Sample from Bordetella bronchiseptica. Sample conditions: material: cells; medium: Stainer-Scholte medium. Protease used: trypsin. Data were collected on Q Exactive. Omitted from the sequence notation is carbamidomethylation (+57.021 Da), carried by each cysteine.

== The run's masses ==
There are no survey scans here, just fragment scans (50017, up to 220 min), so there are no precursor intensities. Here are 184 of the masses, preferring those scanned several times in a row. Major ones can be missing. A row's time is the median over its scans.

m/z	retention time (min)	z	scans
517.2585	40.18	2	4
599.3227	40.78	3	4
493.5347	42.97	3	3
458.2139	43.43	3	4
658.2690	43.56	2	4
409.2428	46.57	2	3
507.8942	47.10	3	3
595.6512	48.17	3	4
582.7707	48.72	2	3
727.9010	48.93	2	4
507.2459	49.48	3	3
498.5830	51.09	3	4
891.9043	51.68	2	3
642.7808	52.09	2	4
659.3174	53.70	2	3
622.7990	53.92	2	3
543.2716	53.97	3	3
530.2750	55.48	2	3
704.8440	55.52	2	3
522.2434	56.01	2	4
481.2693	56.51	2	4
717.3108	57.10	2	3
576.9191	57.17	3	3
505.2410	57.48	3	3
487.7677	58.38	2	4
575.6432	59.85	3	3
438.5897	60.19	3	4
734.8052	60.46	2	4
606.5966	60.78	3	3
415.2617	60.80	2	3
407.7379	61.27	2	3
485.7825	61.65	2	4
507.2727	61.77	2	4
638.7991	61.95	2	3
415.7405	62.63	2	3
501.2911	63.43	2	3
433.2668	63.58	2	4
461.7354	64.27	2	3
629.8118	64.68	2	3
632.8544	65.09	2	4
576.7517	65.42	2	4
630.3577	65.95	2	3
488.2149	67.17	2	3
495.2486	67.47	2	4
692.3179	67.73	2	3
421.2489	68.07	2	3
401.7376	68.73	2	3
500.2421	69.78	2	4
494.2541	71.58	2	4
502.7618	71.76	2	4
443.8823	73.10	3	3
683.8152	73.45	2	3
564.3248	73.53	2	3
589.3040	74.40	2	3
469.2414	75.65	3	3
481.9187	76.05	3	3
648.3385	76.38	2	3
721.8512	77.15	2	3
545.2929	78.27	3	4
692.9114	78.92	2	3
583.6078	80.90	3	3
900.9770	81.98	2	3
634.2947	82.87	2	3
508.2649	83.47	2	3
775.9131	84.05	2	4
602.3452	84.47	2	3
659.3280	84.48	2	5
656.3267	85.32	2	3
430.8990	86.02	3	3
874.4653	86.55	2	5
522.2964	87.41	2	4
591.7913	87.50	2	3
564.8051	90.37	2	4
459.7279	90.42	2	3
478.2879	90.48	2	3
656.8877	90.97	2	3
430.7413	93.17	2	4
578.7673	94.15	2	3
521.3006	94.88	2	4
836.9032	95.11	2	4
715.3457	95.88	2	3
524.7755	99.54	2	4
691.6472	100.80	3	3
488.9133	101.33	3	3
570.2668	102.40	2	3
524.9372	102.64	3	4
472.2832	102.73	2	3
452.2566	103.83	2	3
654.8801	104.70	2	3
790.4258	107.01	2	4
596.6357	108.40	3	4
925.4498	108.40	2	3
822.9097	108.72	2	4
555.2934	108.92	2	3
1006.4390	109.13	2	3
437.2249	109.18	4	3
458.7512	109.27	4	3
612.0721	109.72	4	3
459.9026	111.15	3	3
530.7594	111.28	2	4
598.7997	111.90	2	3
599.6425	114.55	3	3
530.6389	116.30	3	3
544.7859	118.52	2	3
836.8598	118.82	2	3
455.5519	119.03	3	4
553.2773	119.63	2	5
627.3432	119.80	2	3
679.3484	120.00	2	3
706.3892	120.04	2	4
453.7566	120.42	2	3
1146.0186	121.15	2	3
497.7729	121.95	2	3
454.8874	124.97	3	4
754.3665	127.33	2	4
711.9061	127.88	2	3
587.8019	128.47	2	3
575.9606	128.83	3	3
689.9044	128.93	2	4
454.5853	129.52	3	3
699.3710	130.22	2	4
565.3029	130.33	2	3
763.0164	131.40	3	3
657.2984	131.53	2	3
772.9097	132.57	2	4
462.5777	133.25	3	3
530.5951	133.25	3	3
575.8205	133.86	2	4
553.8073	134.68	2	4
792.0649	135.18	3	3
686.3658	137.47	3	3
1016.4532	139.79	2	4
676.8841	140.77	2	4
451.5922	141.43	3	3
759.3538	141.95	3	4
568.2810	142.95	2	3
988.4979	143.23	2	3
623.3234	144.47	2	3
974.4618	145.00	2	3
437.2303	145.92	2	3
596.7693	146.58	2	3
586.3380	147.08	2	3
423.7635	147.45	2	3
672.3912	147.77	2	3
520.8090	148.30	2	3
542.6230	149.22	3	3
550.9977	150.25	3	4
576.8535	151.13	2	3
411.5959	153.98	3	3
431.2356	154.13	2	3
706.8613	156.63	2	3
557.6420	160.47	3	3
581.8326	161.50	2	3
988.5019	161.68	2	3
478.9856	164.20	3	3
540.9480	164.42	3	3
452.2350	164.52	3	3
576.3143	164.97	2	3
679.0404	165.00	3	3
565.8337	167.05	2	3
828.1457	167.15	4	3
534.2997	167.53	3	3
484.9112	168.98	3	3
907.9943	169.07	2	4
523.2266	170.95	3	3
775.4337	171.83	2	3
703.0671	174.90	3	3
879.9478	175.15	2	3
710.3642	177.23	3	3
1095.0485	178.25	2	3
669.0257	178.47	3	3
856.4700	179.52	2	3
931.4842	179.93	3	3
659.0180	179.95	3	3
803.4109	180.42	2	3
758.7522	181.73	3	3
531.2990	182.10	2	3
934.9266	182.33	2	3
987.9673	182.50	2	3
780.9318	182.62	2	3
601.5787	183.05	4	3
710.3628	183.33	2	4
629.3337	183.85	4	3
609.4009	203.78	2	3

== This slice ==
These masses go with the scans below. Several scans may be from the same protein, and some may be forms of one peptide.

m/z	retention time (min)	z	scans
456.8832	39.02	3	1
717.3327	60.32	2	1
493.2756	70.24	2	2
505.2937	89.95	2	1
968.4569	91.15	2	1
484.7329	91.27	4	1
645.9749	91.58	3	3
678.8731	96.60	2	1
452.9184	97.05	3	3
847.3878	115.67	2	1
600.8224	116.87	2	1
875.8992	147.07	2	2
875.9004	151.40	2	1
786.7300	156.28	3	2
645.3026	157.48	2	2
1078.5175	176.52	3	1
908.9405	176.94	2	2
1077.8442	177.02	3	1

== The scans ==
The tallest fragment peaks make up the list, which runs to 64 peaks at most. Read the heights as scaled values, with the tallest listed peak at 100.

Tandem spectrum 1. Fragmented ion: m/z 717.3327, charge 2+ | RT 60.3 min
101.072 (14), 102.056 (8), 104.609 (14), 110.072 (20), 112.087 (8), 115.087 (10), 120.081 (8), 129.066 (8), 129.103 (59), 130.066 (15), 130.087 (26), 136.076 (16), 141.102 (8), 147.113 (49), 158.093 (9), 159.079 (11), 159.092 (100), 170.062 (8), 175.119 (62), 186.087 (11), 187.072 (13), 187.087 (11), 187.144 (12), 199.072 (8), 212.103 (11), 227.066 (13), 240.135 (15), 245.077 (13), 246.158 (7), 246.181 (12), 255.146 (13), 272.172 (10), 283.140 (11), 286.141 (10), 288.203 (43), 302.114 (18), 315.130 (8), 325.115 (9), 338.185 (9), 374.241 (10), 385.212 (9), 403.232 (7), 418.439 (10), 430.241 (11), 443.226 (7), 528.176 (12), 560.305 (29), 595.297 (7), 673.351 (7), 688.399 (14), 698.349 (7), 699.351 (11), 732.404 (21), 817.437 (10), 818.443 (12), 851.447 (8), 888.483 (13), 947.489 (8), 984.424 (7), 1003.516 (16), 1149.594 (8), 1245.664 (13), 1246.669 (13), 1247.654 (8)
ID: EDWDAEKGEQVK [0.99]
Annotation:
y1 +K 147.11
y2 +V 246.18
y3 +Q 374.24
y5 +GE 560.31
y6 +K 688.40
y7 +E 817.44
y8 +A 888.48
y9 +D 1003.52
y10^2 +W 595.30
b2 +ED 245.08
y1-H2O 129.10
y1-NH3 130.09
b2-H2O 227.07
b4-H2O 528.18
a1 102.06
internal-GEQ 315.13
internal-KGEQ 443.23
Q immonium 101.07
W immonium 159.09

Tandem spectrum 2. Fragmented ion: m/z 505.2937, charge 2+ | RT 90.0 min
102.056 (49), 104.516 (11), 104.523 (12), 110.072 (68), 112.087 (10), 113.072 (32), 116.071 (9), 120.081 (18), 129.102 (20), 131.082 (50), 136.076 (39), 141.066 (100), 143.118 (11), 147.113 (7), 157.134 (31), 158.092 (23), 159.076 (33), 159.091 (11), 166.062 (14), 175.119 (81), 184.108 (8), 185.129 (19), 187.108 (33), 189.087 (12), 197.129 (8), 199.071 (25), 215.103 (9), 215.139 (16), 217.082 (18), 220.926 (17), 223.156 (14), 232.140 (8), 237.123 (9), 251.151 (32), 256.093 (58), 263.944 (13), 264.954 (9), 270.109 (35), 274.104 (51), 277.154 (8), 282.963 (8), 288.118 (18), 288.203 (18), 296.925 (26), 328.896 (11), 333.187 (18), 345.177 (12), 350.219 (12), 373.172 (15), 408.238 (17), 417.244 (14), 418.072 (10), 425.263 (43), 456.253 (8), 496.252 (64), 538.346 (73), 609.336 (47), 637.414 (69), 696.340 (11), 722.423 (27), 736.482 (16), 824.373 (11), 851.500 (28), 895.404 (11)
ID: GTDVVLHLR [0.99]
Annotation:
y1 +R 175.12
y2 +L 288.20
y3 +H 425.26
y4 +L 538.35
y5 +V 637.41
y6 +V 736.48
b2 +GT 159.08
b3 +D 274.10
b4 +V 373.17
y1-NH3 158.09
y3-NH3 408.24
b2-H2O 141.07
b3-H2O 256.09
a2 131.08
a4 345.18
internal-DV-CO 187.11
internal-TD-CO 189.09
internal-TD-H2O 199.07
internal-DV 215.10
internal-TD 217.08
internal-LH-CO 223.16
internal-LH 251.15
internal-VLH 350.22
H immonium 110.07
R-NH3 immonium 112.09
Probably co-isolated: ASELLYTGR, 2+, precursor 505.27. Ions: y2 232.14, b3 288.12, y3 333.19, y4 496.25, y5 609.34, y6 722.42

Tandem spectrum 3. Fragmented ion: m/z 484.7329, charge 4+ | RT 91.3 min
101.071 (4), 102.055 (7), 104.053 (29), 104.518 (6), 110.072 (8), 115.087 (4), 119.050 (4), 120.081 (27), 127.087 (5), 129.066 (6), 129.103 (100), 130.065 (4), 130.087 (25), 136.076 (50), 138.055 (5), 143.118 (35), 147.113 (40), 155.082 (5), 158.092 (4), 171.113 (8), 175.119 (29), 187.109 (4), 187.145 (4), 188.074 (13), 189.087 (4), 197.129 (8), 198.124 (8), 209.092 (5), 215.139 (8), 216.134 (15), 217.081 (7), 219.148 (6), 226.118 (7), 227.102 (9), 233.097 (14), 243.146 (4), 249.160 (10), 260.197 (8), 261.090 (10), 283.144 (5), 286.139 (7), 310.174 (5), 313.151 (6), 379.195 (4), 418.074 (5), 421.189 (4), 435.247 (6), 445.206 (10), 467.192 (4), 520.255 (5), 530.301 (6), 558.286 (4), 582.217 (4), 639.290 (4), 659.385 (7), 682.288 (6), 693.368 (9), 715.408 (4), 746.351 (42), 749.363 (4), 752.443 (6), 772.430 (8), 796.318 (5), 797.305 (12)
ID: NKSDITDEQYREFYK [0.90]
Annotation:
y1 +K 147.11
y2 +Y 310.17
y9^2 639.29
y11^2 +IT 746.35
b2 +NK 243.15
b4 +SD 445.21
b5 +I 558.29
y1-H2O 129.10
y1-NH3 130.09
b2-NH3 226.12
b3-NH3 313.15
Q immonium 101.07
E immonium 102.06
F immonium 120.08
Y immonium 136.08

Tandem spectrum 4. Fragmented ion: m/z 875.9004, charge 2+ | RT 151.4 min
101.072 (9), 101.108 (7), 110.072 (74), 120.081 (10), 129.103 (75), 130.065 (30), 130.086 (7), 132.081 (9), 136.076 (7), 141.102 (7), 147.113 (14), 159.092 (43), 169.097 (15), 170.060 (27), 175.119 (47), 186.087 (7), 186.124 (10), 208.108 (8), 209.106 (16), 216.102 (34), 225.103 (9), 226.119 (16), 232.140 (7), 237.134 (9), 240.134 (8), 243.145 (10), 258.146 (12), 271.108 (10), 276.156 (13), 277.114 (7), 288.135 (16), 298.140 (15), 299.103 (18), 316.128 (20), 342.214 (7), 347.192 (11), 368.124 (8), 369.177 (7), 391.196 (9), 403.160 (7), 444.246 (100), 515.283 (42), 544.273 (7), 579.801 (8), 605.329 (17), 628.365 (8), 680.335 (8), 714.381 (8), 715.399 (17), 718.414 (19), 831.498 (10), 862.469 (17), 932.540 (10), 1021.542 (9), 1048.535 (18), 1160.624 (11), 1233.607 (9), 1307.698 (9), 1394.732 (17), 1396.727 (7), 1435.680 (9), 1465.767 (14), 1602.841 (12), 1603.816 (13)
ID: WESDGQGEFSIAPAEK [0.99]
Annotation:
y1 +K 147.11
y2 +E 276.16
y3 +A 347.19
y4 +P 444.25
y5 +A 515.28
y6 +I 628.37
y7 +S 715.40
y8 +F 862.47
y10 +GE 1048.54
y12 +GQ 1233.61
y14 +SD 1435.68
b2 +WE 316.13
b3 +S 403.16
y1-H2O 129.10
y1-NH3 130.09
y2-H2O 258.15
y11-H2O^2 579.80
a2 288.14
internal-APA 240.13
internal-PAE 298.14
internal-APAE 369.18
Q immonium 101.07
K immonium 101.11
F immonium 120.08
W immonium 159.09
Probably co-isolated: KNVSDGIAHVHASFNNTIITITDR, 3+, precursor 875.12. Ions: y1 175.12, b2 243.15, b3 342.21, y3 391.20, b5 544.27, y5 605.33, b7 714.38, y6 718.41, y7 831.50, y8 932.54, b10 1021.54, y10 1160.62, y11 1307.70, y12 1394.73, y13 1465.77

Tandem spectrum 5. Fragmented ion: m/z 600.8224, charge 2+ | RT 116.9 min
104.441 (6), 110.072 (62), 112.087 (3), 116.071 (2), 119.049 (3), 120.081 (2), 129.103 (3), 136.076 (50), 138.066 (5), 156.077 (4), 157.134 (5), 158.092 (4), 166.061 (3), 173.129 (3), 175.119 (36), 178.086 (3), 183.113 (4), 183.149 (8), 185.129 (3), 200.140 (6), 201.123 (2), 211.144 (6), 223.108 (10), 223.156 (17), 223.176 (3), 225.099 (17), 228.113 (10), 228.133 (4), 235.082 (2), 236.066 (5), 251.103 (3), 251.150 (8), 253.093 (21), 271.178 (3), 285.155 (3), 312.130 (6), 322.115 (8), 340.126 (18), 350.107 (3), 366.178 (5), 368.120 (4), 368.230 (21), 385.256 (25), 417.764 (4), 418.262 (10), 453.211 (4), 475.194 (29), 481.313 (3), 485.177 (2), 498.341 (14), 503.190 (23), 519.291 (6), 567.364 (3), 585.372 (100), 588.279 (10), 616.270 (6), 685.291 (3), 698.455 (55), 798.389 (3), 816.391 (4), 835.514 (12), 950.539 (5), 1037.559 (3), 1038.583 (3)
ID: YSDHISLPIR [0.99]
Annotation:
y1 +R 175.12
y3 +PI 385.26
y4 +L 498.34
y5 +S 585.37
y6 +I 698.46
y7 +H 835.51
y7^2 418.26
y8 +D 950.54
y9^2 +S 519.29
b2 +YS 251.10
b4 +DH 503.19
b5 +I 616.27
b7 +SL 816.39
y1-NH3 158.09
y2-NH3 271.18
y3-NH3 368.23
y4-NH3 481.31
y5-H2O 567.36
b4-H2O 485.18
b6-H2O 685.29
a2 223.11
a4 475.19
a5 588.28
internal-IS-CO 173.13
internal-IS-H2O 183.11
internal-LP-CO 183.15
internal-IS 201.12
internal-LP 211.14
internal-HI-CO 223.16
internal-DH-CO 225.10
internal-HI 251.15
internal-DH 253.09
internal-SDH-H2O 322.12
internal-SDH 340.13
internal-DHI 366.18
internal-SDHI 453.21
H immonium 110.07
R-NH3 immonium 112.09
Y immonium 136.08

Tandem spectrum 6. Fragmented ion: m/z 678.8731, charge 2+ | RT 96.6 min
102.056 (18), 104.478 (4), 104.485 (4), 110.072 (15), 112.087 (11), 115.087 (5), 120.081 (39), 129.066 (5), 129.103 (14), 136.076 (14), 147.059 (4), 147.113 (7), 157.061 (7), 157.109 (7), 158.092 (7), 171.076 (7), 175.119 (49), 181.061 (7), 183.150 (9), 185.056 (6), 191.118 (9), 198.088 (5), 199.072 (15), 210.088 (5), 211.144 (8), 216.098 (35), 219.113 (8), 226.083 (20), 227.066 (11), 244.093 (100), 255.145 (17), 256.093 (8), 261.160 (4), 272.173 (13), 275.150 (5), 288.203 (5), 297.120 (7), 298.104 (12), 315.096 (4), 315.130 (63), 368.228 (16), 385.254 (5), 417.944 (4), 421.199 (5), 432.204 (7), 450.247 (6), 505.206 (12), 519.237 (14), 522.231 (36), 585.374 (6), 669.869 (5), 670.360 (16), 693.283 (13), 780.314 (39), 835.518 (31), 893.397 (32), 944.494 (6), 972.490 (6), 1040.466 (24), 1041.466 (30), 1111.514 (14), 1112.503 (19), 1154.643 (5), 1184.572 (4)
Relative to scan 5, this peptide measures about 156.10 Da heavier. Shared peaks include that scan's y1, y3, y5 and y7. Moved by the same mass: scan 5's b7 to 972.49 (b8 here).
ID: RYSDHISLPIR [0.99]
Annotation:
y1 +R 175.12
y2 +I 288.20
y3 +P 385.25
y5 +SL 585.37
y7 +HI 835.52
b4 522.23
b8 972.49
y1-H2O 157.11
y1-NH3 158.09
y3-NH3 368.23
b4-NH3 505.21
b7-H2O^2 421.20
a8 944.49
parent-H2O^2 669.87
parent-NH3^2 670.36
H immonium 110.07
R-NH3 immonium 112.09
Y immonium 136.08

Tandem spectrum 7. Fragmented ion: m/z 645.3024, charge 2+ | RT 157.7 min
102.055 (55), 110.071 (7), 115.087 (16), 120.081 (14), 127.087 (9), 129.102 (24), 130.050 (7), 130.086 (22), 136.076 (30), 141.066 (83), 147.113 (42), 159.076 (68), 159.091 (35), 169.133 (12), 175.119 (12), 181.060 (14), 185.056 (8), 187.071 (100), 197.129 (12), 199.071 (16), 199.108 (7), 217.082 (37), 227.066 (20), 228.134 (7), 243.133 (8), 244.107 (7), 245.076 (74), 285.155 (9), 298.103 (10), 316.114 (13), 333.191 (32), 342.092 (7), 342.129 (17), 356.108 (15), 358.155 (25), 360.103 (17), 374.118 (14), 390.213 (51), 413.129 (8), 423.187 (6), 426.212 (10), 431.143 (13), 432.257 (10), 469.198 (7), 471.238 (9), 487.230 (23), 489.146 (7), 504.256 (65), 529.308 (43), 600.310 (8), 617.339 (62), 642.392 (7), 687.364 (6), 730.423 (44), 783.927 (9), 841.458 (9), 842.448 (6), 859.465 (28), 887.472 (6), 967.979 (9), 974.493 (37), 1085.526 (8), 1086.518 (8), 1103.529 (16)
ID: ADEDELLNGWK [0.99]
Annotation:
y1 +K 147.11
y2 +W 333.19
y3 +G 390.21
y4 +N 504.26
y5 +L 617.34
y6 +L 730.42
y7 +E 859.47
y8 +D 974.49
y9 +E 1103.53
b2 +AD 187.07
b3 +E 316.11
b4 +D 431.14
y1-H2O 129.10
y1-NH3 130.09
y4-NH3 487.23
y5-NH3 600.31
y7-H2O 841.46
y9-H2O 1085.53
y9-NH3 1086.52
b3-H2O 298.10
b4-H2O 413.13
a2 159.08
internal-DE-CO 217.08
internal-DE-H2O 227.07
internal-LN 228.13
internal-EL 243.13
internal-GW 244.11
internal-DE 245.08
internal-LNG 285.16
internal-DED-H2O 342.09
internal-EDE-H2O 356.11
internal-DED 360.10
internal-EDE 374.12
internal-LNGW 471.24
internal-DEDE 489.15
E immonium 102.06
W immonium 159.09

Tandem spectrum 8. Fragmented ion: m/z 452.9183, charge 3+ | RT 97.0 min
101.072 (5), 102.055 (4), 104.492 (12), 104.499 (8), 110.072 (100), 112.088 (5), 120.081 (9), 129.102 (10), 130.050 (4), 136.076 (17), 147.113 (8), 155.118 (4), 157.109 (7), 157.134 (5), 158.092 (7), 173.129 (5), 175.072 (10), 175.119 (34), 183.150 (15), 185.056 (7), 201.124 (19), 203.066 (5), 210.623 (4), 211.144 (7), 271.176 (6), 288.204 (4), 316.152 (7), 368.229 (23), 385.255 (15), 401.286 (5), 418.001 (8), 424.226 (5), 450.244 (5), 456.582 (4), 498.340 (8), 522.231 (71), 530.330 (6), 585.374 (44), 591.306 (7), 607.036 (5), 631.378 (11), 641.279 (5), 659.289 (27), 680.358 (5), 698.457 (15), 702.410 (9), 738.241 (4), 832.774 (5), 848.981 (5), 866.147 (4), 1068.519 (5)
Same neutral mass as scan 6, at another charge and at about the same time. Shared peaks include that scan's b4, y1, y2, y3 and y5.
ID: RYSDHISLPIR [0.99]
Annotation:
y1 +R 175.12
y2 +I 288.20
y3 +P 385.26
y4 +L 498.34
y5 +S 585.37
y6 +I 698.46
b4 522.23
b5 +H 659.29
y1-H2O 157.11
y1-NH3 158.09
y2-NH3 271.18
y3-NH3 368.23
b5-H2O 641.28
internal-IS-CO 173.13
internal-SD-CO 175.07
internal-LP-CO 183.15
internal-SD-H2O 185.06
internal-IS 201.12
internal-SD 203.07
internal-LP 211.14
H immonium 110.07
R-NH3 immonium 112.09
Y immonium 136.08

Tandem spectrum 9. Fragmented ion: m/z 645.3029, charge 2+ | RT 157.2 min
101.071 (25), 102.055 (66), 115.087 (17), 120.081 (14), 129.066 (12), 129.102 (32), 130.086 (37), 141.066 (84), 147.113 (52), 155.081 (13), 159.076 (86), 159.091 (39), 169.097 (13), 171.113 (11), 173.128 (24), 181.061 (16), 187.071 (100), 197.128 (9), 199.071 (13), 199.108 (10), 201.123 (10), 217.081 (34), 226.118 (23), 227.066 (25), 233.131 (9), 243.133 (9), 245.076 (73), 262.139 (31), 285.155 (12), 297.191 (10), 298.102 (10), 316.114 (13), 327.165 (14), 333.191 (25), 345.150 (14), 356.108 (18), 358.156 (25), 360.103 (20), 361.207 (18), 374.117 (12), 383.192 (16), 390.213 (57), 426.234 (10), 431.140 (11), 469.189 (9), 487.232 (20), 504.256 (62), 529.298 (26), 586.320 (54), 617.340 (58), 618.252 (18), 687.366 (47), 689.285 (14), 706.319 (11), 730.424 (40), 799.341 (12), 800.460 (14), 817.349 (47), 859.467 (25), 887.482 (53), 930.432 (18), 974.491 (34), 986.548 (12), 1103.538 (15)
The same precursor as scan 7. Shared peaks include scan 7's y2, y3, y4, y5, y6, y7, y8 and y9.
ID: ADEDELLNGWK [0.99]
Annotation:
y1 +K 147.11
y2 +W 333.19
y3 +G 390.21
y4 +N 504.26
y5 +L 617.34
y6 +L 730.42
y7 +E 859.47
y8 +D 974.49
y9 +E 1103.54
b2 +AD 187.07
b3 +E 316.11
b4 +D 431.14
y1-H2O 129.10
y1-NH3 130.09
y4-NH3 487.23
b3-H2O 298.10
a2 159.08
internal-LNG 285.16
internal-EDE-H2O 356.11
internal-DED 360.10
internal-EDE 374.12
E immonium 102.06
W immonium 159.09

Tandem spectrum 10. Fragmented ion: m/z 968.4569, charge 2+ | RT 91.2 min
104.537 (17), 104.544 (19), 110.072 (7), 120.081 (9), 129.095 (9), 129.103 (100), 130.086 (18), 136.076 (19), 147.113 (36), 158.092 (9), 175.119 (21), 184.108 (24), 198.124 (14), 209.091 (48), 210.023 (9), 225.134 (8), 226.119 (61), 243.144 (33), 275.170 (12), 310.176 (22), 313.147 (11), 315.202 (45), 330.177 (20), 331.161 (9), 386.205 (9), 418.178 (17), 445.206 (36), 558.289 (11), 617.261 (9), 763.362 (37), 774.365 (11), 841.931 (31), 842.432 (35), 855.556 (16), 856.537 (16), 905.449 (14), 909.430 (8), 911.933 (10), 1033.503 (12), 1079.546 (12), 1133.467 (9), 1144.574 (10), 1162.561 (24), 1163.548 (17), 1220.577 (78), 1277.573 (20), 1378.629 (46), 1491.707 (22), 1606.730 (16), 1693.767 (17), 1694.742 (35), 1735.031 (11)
The same neutral mass as scan 3, at another charge and at about the same time. Shared peaks include scan 3's b2, b4, b5, y1 and y2.
ID: NKSDITDEQYREFYK [0.99]
Annotation:
y1 +K 147.11
y2 +Y 310.18
y6 905.45
y7 +Q 1033.50
y8 +E 1162.56
y9 +D 1277.57
y10 +T 1378.63
y11 +I 1491.71
y12 +D 1606.73
y13 +S 1693.77
b2 +NK 243.14
b3 +S 330.18
b4 +D 445.21
b5 +I 558.29
b7 +TD 774.37
y1-H2O 129.10
y1-NH3 130.09
b2-H2O 225.13
b2-NH3 226.12
b3-NH3 313.15
internal-KSD 331.16
F immonium 120.08
Y immonium 136.08

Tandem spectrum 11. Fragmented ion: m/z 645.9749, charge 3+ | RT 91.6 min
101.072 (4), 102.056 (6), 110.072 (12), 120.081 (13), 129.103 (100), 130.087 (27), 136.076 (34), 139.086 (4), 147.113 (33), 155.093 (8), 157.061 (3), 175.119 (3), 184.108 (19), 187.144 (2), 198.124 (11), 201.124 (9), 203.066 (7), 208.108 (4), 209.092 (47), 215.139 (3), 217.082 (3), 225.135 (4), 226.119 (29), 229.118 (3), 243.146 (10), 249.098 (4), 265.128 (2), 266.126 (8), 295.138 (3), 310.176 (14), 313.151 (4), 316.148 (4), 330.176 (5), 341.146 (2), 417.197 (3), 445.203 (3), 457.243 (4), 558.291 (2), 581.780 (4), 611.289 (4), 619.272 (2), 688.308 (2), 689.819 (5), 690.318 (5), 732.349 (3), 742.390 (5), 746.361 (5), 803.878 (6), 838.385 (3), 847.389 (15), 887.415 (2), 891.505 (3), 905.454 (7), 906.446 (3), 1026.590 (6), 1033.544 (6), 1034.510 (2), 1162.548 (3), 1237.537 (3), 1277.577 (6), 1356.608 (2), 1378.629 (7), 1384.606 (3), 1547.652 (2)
The same neutral mass as scan 3, at another charge and at about the same time. The peaks in common include that scan's b2, b4, b5, y1, y2 and y11^2.
ID: NKSDITDEQYREFYK [0.99]
Annotation:
y1 +K 147.11
y2 +Y 310.18
y3 +F 457.24
y5 +RE 742.39
y6 +Y 905.45
y8 +EQ 1162.55
y8^2 581.78
y9 +D 1277.58
y10 +T 1378.63
y10^2 689.82
y11^2 +I 746.36
y12^2 +D 803.88
y13^2 +S 847.39
b2 +NK 243.15
b3 +S 330.18
b4 +D 445.20
b5 +I 558.29
y1-H2O 129.10
y1-NH3 130.09
y13-H2O^2 838.39
b2-H2O 225.14
b2-NH3 226.12
b3-NH3 313.15
internal-IT-CO 187.14
internal-DI-CO 201.12
internal-SD 203.07
internal-IT 215.14
internal-TD 217.08
internal-DI 229.12
internal-SDI 316.15
internal-SDIT 417.20
Q immonium 101.07
E immonium 102.06
F immonium 120.08
Y immonium 136.08
y10^2 iso1 690.32

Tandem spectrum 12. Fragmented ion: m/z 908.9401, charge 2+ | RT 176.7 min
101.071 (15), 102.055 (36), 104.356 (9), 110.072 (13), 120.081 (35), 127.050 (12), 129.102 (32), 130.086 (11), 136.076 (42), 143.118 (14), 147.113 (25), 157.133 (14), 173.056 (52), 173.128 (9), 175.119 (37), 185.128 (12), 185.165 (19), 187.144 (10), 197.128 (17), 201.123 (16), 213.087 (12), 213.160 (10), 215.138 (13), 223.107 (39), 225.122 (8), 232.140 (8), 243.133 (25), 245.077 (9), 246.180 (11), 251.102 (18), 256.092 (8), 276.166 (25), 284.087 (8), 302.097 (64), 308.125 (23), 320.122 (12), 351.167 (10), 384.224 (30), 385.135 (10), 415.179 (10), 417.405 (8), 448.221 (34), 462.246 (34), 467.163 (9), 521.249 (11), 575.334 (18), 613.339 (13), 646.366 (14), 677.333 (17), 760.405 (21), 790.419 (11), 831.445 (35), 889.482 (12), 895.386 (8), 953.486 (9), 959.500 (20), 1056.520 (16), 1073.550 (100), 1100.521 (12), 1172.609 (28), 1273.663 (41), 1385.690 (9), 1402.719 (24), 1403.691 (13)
ID: GDELETVNQANALWTR [0.99]
Annotation:
y1 +R 175.12
y2 +T 276.17
y3 +W 462.25
y4 +L 575.33
y5 +A 646.37
y6 +N 760.41
y7 +A 831.45
y8 +Q 959.50
y9 +N 1073.55
y10 +V 1172.61
y11 +T 1273.66
y12 +E 1402.72
b2 +GD 173.06
b3 +E 302.10
b4 +L 415.18
y9-NH3 1056.52
y12-NH3 1385.69
b3-H2O 284.09
internal-AL-CO 157.13
internal-TV-CO 173.13
internal-AL 185.13
internal-TV 201.12
internal-EL-CO 215.14
internal-EL-H2O 225.12
internal-EL 243.13
internal-DE 245.08
Q immonium 101.07
E immonium 102.06

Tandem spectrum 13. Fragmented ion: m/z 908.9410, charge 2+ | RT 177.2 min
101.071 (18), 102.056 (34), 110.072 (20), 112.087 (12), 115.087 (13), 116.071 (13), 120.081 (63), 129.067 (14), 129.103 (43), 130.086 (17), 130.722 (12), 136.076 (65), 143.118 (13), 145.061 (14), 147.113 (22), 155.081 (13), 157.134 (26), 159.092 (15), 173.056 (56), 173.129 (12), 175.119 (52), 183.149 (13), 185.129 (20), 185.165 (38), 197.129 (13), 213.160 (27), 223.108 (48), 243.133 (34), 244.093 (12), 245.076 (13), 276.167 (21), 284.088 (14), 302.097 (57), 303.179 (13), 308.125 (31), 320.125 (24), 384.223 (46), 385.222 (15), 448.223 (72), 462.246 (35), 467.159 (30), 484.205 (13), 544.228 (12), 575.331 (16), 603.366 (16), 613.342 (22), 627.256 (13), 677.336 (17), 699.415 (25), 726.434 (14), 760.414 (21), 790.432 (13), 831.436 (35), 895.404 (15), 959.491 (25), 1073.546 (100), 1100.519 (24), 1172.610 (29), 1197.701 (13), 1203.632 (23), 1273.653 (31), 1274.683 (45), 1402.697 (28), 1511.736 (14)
The same precursor as scan 12. The peaks in common include scan 12's y4, y6, y7, y8, y9, y10, y11 and y12.
ID: GDELETVNQANALWTR [0.99]
Annotation:
y1 +R 175.12
y2 +T 276.17
y3 +W 462.25
y4 +L 575.33
y6 +NA 760.41
y7 +A 831.44
y8 +Q 959.49
y9 +N 1073.55
y10 +V 1172.61
y11 +T 1273.65
y12 +E 1402.70
b2 +GD 173.06
b3 +E 302.10
b5 +LE 544.23
b3-H2O 284.09
b6-H2O 627.26
a2 145.06
Q immonium 101.07
E immonium 102.06
R-NH3 immonium 112.09
W immonium 159.09

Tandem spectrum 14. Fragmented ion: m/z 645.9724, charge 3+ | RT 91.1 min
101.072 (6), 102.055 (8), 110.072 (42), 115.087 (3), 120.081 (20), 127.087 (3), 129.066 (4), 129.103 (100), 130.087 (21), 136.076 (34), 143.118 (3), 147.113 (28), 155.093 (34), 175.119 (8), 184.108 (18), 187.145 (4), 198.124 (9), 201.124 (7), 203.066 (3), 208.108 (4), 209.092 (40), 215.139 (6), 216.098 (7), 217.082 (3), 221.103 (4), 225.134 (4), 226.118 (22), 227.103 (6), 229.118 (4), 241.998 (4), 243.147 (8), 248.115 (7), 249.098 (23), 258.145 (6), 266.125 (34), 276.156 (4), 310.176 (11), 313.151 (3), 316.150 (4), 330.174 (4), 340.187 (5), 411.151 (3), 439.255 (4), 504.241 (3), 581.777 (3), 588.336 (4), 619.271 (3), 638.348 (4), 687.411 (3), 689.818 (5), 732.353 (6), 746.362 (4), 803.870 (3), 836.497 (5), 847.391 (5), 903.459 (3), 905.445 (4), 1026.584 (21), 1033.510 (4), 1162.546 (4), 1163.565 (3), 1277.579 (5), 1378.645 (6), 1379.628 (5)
The same neutral mass as scan 10, at another charge and at about the same time. Recurring here: that scan's b3, y1, y2, y6, y7, y8, y9 and y10.
ID: NKSDITDEQYREFYK [0.99]
Annotation:
y1 +K 147.11
y2 +Y 310.18
y6 905.45
y7 +Q 1033.51
y8 +E 1162.55
y8^2 581.78
y9 +D 1277.58
y10 +T 1378.65
y10^2 689.82
y11^2 +I 746.36
y12^2 +D 803.87
y13^2 +S 847.39
b2 +NK 243.15
b3 +S 330.17
y1-H2O 129.10
y1-NH3 130.09
b2-H2O 225.13
b2-NH3 226.12
b3-NH3 313.15
internal-SDI 316.15
Q immonium 101.07
E immonium 102.06
F immonium 120.08
Y immonium 136.08

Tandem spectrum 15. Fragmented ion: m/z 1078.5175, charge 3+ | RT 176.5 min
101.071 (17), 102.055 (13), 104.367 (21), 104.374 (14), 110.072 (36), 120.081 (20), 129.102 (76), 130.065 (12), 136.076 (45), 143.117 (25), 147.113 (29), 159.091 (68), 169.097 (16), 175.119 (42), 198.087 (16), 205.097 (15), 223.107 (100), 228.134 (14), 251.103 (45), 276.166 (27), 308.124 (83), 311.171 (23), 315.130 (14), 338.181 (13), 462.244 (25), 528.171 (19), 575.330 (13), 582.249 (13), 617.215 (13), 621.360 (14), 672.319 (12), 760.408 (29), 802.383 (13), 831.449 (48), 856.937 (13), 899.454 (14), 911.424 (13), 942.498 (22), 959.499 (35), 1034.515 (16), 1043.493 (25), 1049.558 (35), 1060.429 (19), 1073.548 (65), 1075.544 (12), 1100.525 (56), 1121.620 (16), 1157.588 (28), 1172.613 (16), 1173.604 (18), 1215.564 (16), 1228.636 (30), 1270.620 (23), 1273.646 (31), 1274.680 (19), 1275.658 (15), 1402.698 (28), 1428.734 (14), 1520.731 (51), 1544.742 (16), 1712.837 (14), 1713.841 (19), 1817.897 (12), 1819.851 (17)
ID: EDWDAEKGEQVKGDELETVNQANALWTR picked at isotope +2 [0.90]
Annotation:
y1 +R 175.12
y2 +T 276.17
y3 +W 462.24
y4 +L 575.33
y6 +NA 760.41
y7 +A 831.45
y8 +Q 959.50
y9 +N 1073.55
y10 +V 1172.61
y11 +T 1273.65
y12 +E 1402.70
b5 617.22
b9 1060.43
b4-H2O 528.17
a1 102.06
internal-GEQ 315.13
Q immonium 101.07
W immonium 159.09

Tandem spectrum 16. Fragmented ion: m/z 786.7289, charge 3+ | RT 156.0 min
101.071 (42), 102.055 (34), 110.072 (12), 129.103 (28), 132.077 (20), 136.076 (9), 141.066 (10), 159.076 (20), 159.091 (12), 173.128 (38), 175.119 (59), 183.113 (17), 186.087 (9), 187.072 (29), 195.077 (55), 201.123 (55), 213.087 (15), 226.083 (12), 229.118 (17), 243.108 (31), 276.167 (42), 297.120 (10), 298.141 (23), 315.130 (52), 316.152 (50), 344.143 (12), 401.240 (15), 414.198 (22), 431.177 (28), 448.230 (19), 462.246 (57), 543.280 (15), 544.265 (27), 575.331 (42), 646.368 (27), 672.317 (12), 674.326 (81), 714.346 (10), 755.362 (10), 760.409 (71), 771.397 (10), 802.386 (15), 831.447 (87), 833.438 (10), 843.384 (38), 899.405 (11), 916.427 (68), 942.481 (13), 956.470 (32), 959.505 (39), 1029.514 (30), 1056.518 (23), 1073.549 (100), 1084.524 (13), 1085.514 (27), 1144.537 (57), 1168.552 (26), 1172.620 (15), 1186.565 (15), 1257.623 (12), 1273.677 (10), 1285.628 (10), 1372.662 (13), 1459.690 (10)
Relative to scan 13, this peptide measures about 541.30 Da heavier. Shared peaks include that scan's y3, y4, y6, y7, y8, y9, y10 and y11. Shifted by that mass: scan 13's b2 to 714.35 (b7 here), b3 to 843.38 (b8 here), b5 to 1085.51 (b10 here).
ID: GEQVKGDELETVNQANALWTR [0.99]
Annotation:
y1 +R 175.12
y2 +T 276.17
y3 +W 462.25
y4 +L 575.33
y5 +A 646.37
y6 +N 760.41
y7 +A 831.45
y8 +Q 959.51
y9 +N 1073.55
y10 +V 1172.62
y11 +T 1273.68
b2 +GE 187.07
b3 +Q 315.13
b4 +V 414.20
b7 +KGD 714.35
b8 +E 843.38
b9 +L 956.47
b10 +E 1085.51
b11 +T 1186.57
b12 +V 1285.63
y8-NH3 942.48
y9-NH3 1056.52
b3-H2O 297.12
b11-H2O 1168.55
b14-H2O^2 755.36
a2 159.08
internal-TV-CO 173.13
internal-TV-H2O 183.11
internal-AN 186.09
internal-TV 201.12
internal-NQ 243.11
Q immonium 101.07
E immonium 102.06
W immonium 159.09

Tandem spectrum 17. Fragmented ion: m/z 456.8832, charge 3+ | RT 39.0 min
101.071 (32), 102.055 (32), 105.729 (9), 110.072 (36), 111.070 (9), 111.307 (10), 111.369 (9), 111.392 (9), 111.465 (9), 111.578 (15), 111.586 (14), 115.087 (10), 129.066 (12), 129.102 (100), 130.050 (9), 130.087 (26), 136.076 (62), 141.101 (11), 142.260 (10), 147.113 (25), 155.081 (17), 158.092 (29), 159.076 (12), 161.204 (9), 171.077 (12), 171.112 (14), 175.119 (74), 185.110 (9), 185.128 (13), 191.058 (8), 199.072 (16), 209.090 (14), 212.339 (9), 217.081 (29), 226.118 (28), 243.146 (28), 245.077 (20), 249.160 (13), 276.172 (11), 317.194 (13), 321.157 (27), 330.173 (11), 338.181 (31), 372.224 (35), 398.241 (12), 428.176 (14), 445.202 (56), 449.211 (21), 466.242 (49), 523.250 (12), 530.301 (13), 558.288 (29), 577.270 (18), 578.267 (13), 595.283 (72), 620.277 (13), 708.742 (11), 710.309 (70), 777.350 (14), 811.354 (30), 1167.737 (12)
Compared with scan 14, this peptide measures about 567.27 Da lighter. The peaks in common include scan 14's b2 and b3. Shifted by that mass: that scan's y6 to 338.18 (y2 here), y7 to 466.24 (y3 here), y8 to 595.28 (y4 here), y9 to 710.31 (y5 here).
ID: NKSDITDEQYR [0.99]
Annotation:
y1 +R 175.12
y2 +Y 338.18
y3 +Q 466.24
y4 +E 595.28
y5 +D 710.31
y6 +T 811.35
b2 +NK 243.15
b3 +S 330.17
b4 +D 445.20
b5 +I 558.29
y1-NH3 158.09
y2-NH3 321.16
y3-NH3 449.21
y4-H2O 577.27
b2-NH3 226.12
b4-NH3 428.18
internal-TD-H2O 199.07
internal-TD 217.08
internal-DE 245.08
Q immonium 101.07
E immonium 102.06
Y immonium 136.08

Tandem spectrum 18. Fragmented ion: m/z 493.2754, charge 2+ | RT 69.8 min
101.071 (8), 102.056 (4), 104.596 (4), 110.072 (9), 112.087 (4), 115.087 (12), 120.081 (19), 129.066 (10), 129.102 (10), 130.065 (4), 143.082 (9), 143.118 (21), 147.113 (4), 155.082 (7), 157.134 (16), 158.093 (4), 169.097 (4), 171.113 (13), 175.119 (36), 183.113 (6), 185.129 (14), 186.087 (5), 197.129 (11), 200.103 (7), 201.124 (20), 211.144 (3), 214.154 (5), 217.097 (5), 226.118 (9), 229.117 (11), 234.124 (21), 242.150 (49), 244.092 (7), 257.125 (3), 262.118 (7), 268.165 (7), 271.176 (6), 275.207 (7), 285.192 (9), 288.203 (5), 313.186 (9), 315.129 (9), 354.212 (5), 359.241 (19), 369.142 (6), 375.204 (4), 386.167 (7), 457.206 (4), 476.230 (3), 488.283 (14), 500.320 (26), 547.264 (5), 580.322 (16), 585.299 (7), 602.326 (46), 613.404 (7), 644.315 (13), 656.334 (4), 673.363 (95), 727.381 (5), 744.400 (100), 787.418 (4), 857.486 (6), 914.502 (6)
ID: AGLAANEAIR [0.99]
Annotation:
y1 +R 175.12
y2 +I 288.20
y3 +A 359.24
y4 +E 488.28
y5 +N 602.33
y6 +A 673.36
y7 +A 744.40
y8 +L 857.49
y9 +G 914.50
b2 +AG 129.07
b3 +L 242.15
b4 +A 313.19
y1-NH3 158.09
y2-NH3 271.18
y5-NH3 585.30
y6-NH3 656.33
y7-NH3 727.38
a2 101.07
a3 214.15
a4 285.19
internal-AA-CO 115.09
internal-AA 143.08
internal-GL-CO 143.12
internal-LA-CO 157.13
internal-GL 171.11
internal-LA 185.13
internal-AN 186.09
internal-NE 244.09
internal-AAN 257.13
internal-ANE 315.13
internal-AANE 386.17
E immonium 102.06
R-NH3 immonium 112.09

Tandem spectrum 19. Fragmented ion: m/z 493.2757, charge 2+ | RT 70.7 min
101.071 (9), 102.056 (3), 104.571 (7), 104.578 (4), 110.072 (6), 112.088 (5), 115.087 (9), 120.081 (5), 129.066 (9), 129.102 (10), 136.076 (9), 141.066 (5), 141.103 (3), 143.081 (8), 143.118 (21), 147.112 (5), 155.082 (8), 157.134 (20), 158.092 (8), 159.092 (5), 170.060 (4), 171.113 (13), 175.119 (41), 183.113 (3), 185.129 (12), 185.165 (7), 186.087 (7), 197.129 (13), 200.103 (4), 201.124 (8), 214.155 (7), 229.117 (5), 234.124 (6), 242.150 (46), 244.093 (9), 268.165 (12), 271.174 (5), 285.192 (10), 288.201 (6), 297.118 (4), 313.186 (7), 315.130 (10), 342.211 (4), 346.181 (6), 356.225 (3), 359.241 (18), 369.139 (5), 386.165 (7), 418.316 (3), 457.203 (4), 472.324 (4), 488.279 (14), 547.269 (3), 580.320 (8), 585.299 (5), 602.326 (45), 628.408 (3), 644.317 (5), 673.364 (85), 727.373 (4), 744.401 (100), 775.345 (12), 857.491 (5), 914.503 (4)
Same precursor as scan 18. The peaks in common include that scan's y2, y3, y4, y5, y6, y7, y8 and y9.
ID: AGLAANEAIR [0.99]
Annotation:
y1 +R 175.12
y2 +I 288.20
y3 +A 359.24
y4 +E 488.28
y5 +N 602.33
y6 +A 673.36
y7 +A 744.40
y8 +L 857.49
y9 +G 914.50
b2 +AG 129.07
b3 +L 242.15
b4 +A 313.19
y1-NH3 158.09
y2-NH3 271.17
y3-NH3 342.21
y5-NH3 585.30
y7-NH3 727.37
a2 101.07
a3 214.16
a4 285.19
internal-AA-CO 115.09
internal-AA 143.08
internal-GL-CO 143.12
internal-LA-CO 157.13
internal-GL 171.11
internal-LA 185.13
internal-AN 186.09
internal-NE 244.09
internal-ANE-H2O 297.12
internal-ANE 315.13
internal-AANE 386.17
E immonium 102.06
R-NH3 immonium 112.09

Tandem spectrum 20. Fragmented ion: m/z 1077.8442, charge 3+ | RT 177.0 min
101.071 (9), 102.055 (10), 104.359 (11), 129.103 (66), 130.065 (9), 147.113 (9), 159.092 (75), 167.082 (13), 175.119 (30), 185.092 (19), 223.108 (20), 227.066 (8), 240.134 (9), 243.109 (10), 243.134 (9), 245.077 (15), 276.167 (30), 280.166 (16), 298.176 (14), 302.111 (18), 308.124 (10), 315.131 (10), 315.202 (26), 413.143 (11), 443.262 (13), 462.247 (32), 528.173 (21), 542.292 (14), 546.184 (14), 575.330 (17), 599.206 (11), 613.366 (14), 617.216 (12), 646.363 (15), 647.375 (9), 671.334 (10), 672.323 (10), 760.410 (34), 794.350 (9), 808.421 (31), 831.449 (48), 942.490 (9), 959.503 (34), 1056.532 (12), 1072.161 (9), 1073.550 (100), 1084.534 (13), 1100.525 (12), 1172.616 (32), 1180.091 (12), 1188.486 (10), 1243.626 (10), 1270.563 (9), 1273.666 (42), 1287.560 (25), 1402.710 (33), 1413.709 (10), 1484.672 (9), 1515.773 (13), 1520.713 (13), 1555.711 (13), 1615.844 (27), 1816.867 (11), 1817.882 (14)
Relative to scan 16, this peptide measures about 873.35 Da heavier. Shared peaks include scan 16's y4, y5, y6, y7, y8, y9, y10 and y11. Moved by the same mass: scan 16's b3 to 1188.49 (b10 here), b4 to 1287.56 (b11 here).
ID: EDWDAEKGEQVKGDELETVNQANALWTR [0.99]
Annotation:
y1 +R 175.12
y2 +T 276.17
y3 +W 462.25
y4 +L 575.33
y5 +A 646.36
y6 +N 760.41
y7 +A 831.45
y8 +Q 959.50
y9 +N 1073.55
y10 +V 1172.62
y11 +T 1273.67
y12 +E 1402.71
y16 1816.87
y22^2 1243.63
b2 +ED 245.08
b4 +WD 546.18
b5 +A 617.22
b10 1188.49
b11 +V 1287.56
b14^2 +KGD 794.35
y8-NH3 942.49
y9-NH3 1056.53
b2-H2O 227.07
b3-H2O 413.14
b4-H2O 528.17
b5-H2O 599.21
a1 102.06
parent-NH3^3 1072.16
internal-NQ 243.11
internal-EL 243.13
internal-DW 302.11
internal-GEQ 315.13
Q immonium 101.07
W immonium 159.09
y16 iso1 1817.88

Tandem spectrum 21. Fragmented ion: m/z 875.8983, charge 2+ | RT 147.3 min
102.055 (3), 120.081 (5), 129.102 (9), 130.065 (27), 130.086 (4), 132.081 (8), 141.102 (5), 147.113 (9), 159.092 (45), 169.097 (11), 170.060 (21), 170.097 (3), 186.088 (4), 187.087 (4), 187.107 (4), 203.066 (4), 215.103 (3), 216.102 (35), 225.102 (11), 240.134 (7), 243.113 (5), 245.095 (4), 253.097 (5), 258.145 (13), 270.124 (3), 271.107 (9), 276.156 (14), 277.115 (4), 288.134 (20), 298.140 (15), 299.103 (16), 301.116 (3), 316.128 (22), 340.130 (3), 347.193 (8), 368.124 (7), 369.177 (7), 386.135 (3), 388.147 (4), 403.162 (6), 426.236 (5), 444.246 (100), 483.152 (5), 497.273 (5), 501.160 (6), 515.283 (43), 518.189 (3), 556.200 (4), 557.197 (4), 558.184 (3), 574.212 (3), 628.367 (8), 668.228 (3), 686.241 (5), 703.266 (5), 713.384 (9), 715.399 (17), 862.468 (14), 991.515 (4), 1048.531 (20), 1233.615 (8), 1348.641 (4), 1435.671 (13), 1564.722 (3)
The same precursor as scan 4, but 4 min earlier. Recurring here: that scan's y4, y5, y6, y7, y8, y10, y12 and y14.
ID: WESDGQGEFSIAPAEK [0.99]
Annotation:
y1 +K 147.11
y2 +E 276.16
y3 +A 347.19
y4 +P 444.25
y5 +A 515.28
y6 +I 628.37
y7 +S 715.40
y8 +F 862.47
y9 +E 991.52
y10 +G 1048.53
y12 +GQ 1233.62
y13 +D 1348.64
y14 +S 1435.67
y15 +E 1564.72
b2 +WE 316.13
b3 +S 403.16
b4 +D 518.19
b6 +GQ 703.27
y1-H2O 129.10
y1-NH3 130.09
y2-H2O 258.15
y4-H2O 426.24
y5-H2O 497.27
b5-H2O 557.20
b6-NH3 686.24
a2 288.13
internal-AP-CO 141.10
internal-AP 169.10
internal-GQ 186.09
internal-SD 203.07
internal-APA 240.13
internal-PAE 298.14
internal-DGQ 301.12
internal-APAE 369.18
internal-SDGQ 388.15
E immonium 102.06
F immonium 120.08
W immonium 159.09

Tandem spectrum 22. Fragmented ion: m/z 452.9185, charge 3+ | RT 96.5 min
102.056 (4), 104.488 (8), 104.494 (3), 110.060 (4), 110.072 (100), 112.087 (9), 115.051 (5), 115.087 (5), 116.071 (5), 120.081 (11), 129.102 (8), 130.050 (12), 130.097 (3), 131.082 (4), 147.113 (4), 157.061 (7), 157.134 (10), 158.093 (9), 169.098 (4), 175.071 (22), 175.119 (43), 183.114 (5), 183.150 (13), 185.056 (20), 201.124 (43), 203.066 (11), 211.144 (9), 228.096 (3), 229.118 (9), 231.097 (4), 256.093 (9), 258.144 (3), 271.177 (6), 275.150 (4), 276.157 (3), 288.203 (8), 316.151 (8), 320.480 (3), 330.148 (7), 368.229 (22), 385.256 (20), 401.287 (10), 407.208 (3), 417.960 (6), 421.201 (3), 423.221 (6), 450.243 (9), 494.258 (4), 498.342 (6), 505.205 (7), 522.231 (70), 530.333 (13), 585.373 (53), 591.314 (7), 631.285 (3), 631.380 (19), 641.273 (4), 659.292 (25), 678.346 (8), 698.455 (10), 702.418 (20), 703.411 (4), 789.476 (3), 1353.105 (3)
Same precursor as scan 8. The peaks in common include scan 8's b4, b5, y1, y2, y3, y4, y5 and y6.
ID: RYSDHISLPIR [0.99]
Annotation:
y1 +R 175.12
y2 +I 288.20
y3 +P 385.26
y4 +L 498.34
y5 +S 585.37
y6 +I 698.46
b3 +RYS 407.21
b4 +D 522.23
b5 +H 659.29
b5^2 330.15
y1-NH3 158.09
y2-NH3 271.18
y3-NH3 368.23
b4-NH3 505.21
b7-H2O^2 421.20
internal-IS-H2O 183.11
internal-LP-CO 183.15
internal-IS 201.12
internal-LP 211.14
H immonium 110.07
R-NH3 immonium 112.09
Probably co-isolated: DSATELLR, 2+, precursor 452.74. Ions: b2 203.07, y3 401.29, y4 530.33, y5 631.38, y6 702.42

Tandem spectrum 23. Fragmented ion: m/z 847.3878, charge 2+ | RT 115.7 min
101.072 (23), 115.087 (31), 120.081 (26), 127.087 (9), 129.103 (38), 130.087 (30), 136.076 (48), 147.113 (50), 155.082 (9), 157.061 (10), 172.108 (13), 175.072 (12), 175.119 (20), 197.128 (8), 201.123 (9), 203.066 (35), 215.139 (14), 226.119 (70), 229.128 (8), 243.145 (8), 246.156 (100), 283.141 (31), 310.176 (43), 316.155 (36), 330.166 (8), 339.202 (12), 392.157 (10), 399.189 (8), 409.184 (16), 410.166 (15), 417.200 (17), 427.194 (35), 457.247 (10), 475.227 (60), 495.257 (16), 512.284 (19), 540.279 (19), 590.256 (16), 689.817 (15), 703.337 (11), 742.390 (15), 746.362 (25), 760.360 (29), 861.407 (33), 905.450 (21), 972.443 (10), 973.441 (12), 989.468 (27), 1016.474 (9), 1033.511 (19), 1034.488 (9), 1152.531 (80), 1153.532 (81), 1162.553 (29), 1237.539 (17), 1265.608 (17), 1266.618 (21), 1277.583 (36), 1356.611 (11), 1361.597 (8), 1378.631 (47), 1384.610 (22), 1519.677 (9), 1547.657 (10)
Against scan 14, the neutral mass is about 242.13 Da lighter. Shared peaks include scan 14's y2, y6, y7, y8, y9, y10, y10^2 and y11^2.
ID: SDITDEQYREFYK [0.99]
Annotation:
y1 +K 147.11
y2 +Y 310.18
y3 +F 457.25
y5 +RE 742.39
y6 +Y 905.45
y7 +Q 1033.51
y8 +E 1162.55
y9 +D 1277.58
y10 +T 1378.63
y10^2 689.82
y11^2 +I 746.36
b2 +SD 203.07
b3 +I 316.16
b4 +T 417.20
b10 1237.54
b11 +F 1384.61
b12 +Y 1547.66
y1-H2O 129.10
y1-NH3 130.09
y7-NH3 1016.47
y10-NH3 1361.60
b4-H2O 399.19
a2 175.07
a11 1356.61
a12 1519.68
internal-DIT 330.17
Q immonium 101.07
F immonium 120.08
Y immonium 136.08
Probably co-isolated: SGGPQIYQTGLDGGDAR, 2+, precursor 846.40. Ions: y1 175.12, y2 246.16, b5 427.19, y5 475.23, b6 540.28, y6 590.26, y7 703.34, y8 760.36, y9 861.41, b10 989.47, y11 1152.53, y12 1265.61

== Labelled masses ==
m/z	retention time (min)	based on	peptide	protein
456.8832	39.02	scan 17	NKSDITDEQYR	htpG
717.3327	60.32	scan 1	EDWDAEKGEQVK	htpG
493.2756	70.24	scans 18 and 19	AGLAANEAIR	htpG
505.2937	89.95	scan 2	GTDVVLHLR	htpG
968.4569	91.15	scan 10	NKSDITDEQYREFYK	htpG
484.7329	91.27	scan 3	NKSDITDEQYREFYK	htpG
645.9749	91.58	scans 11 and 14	NKSDITDEQYREFYK	htpG
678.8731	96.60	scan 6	RYSDHISLPIR	htpG
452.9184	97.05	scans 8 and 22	RYSDHISLPIR	htpG
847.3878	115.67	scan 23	SDITDEQYREFYK	htpG
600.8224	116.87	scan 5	YSDHISLPIR	htpG
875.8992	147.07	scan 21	WESDGQGEFSIAPAEK	htpG
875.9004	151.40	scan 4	WESDGQGEFSIAPAEK	htpG
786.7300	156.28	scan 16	GEQVKGDELETVNQANALWTR	htpG
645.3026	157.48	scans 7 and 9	ADEDELLNGWK	htpG
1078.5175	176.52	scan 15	EDWDAEKGEQVKGDELETVNQANALWTR picked at isotope +2	htpG
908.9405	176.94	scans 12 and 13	GDELETVNQANALWTR	htpG
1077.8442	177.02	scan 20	EDWDAEKGEQVKGDELETVNQANALWTR	htpG

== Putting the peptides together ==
- Scans 1, 2, 3, 4, 5, 6, 7, 8, 9, 10, 11, 12, 13, 14, 15, 16, 17, 18, 19, 20, 21, 22 and 23: 13 peptides of Chaperone protein HtpG (htpG, Q7WQ31). These scans cover residues 150-175, 179-198, 205-215 and 219-261 of its 635 residues.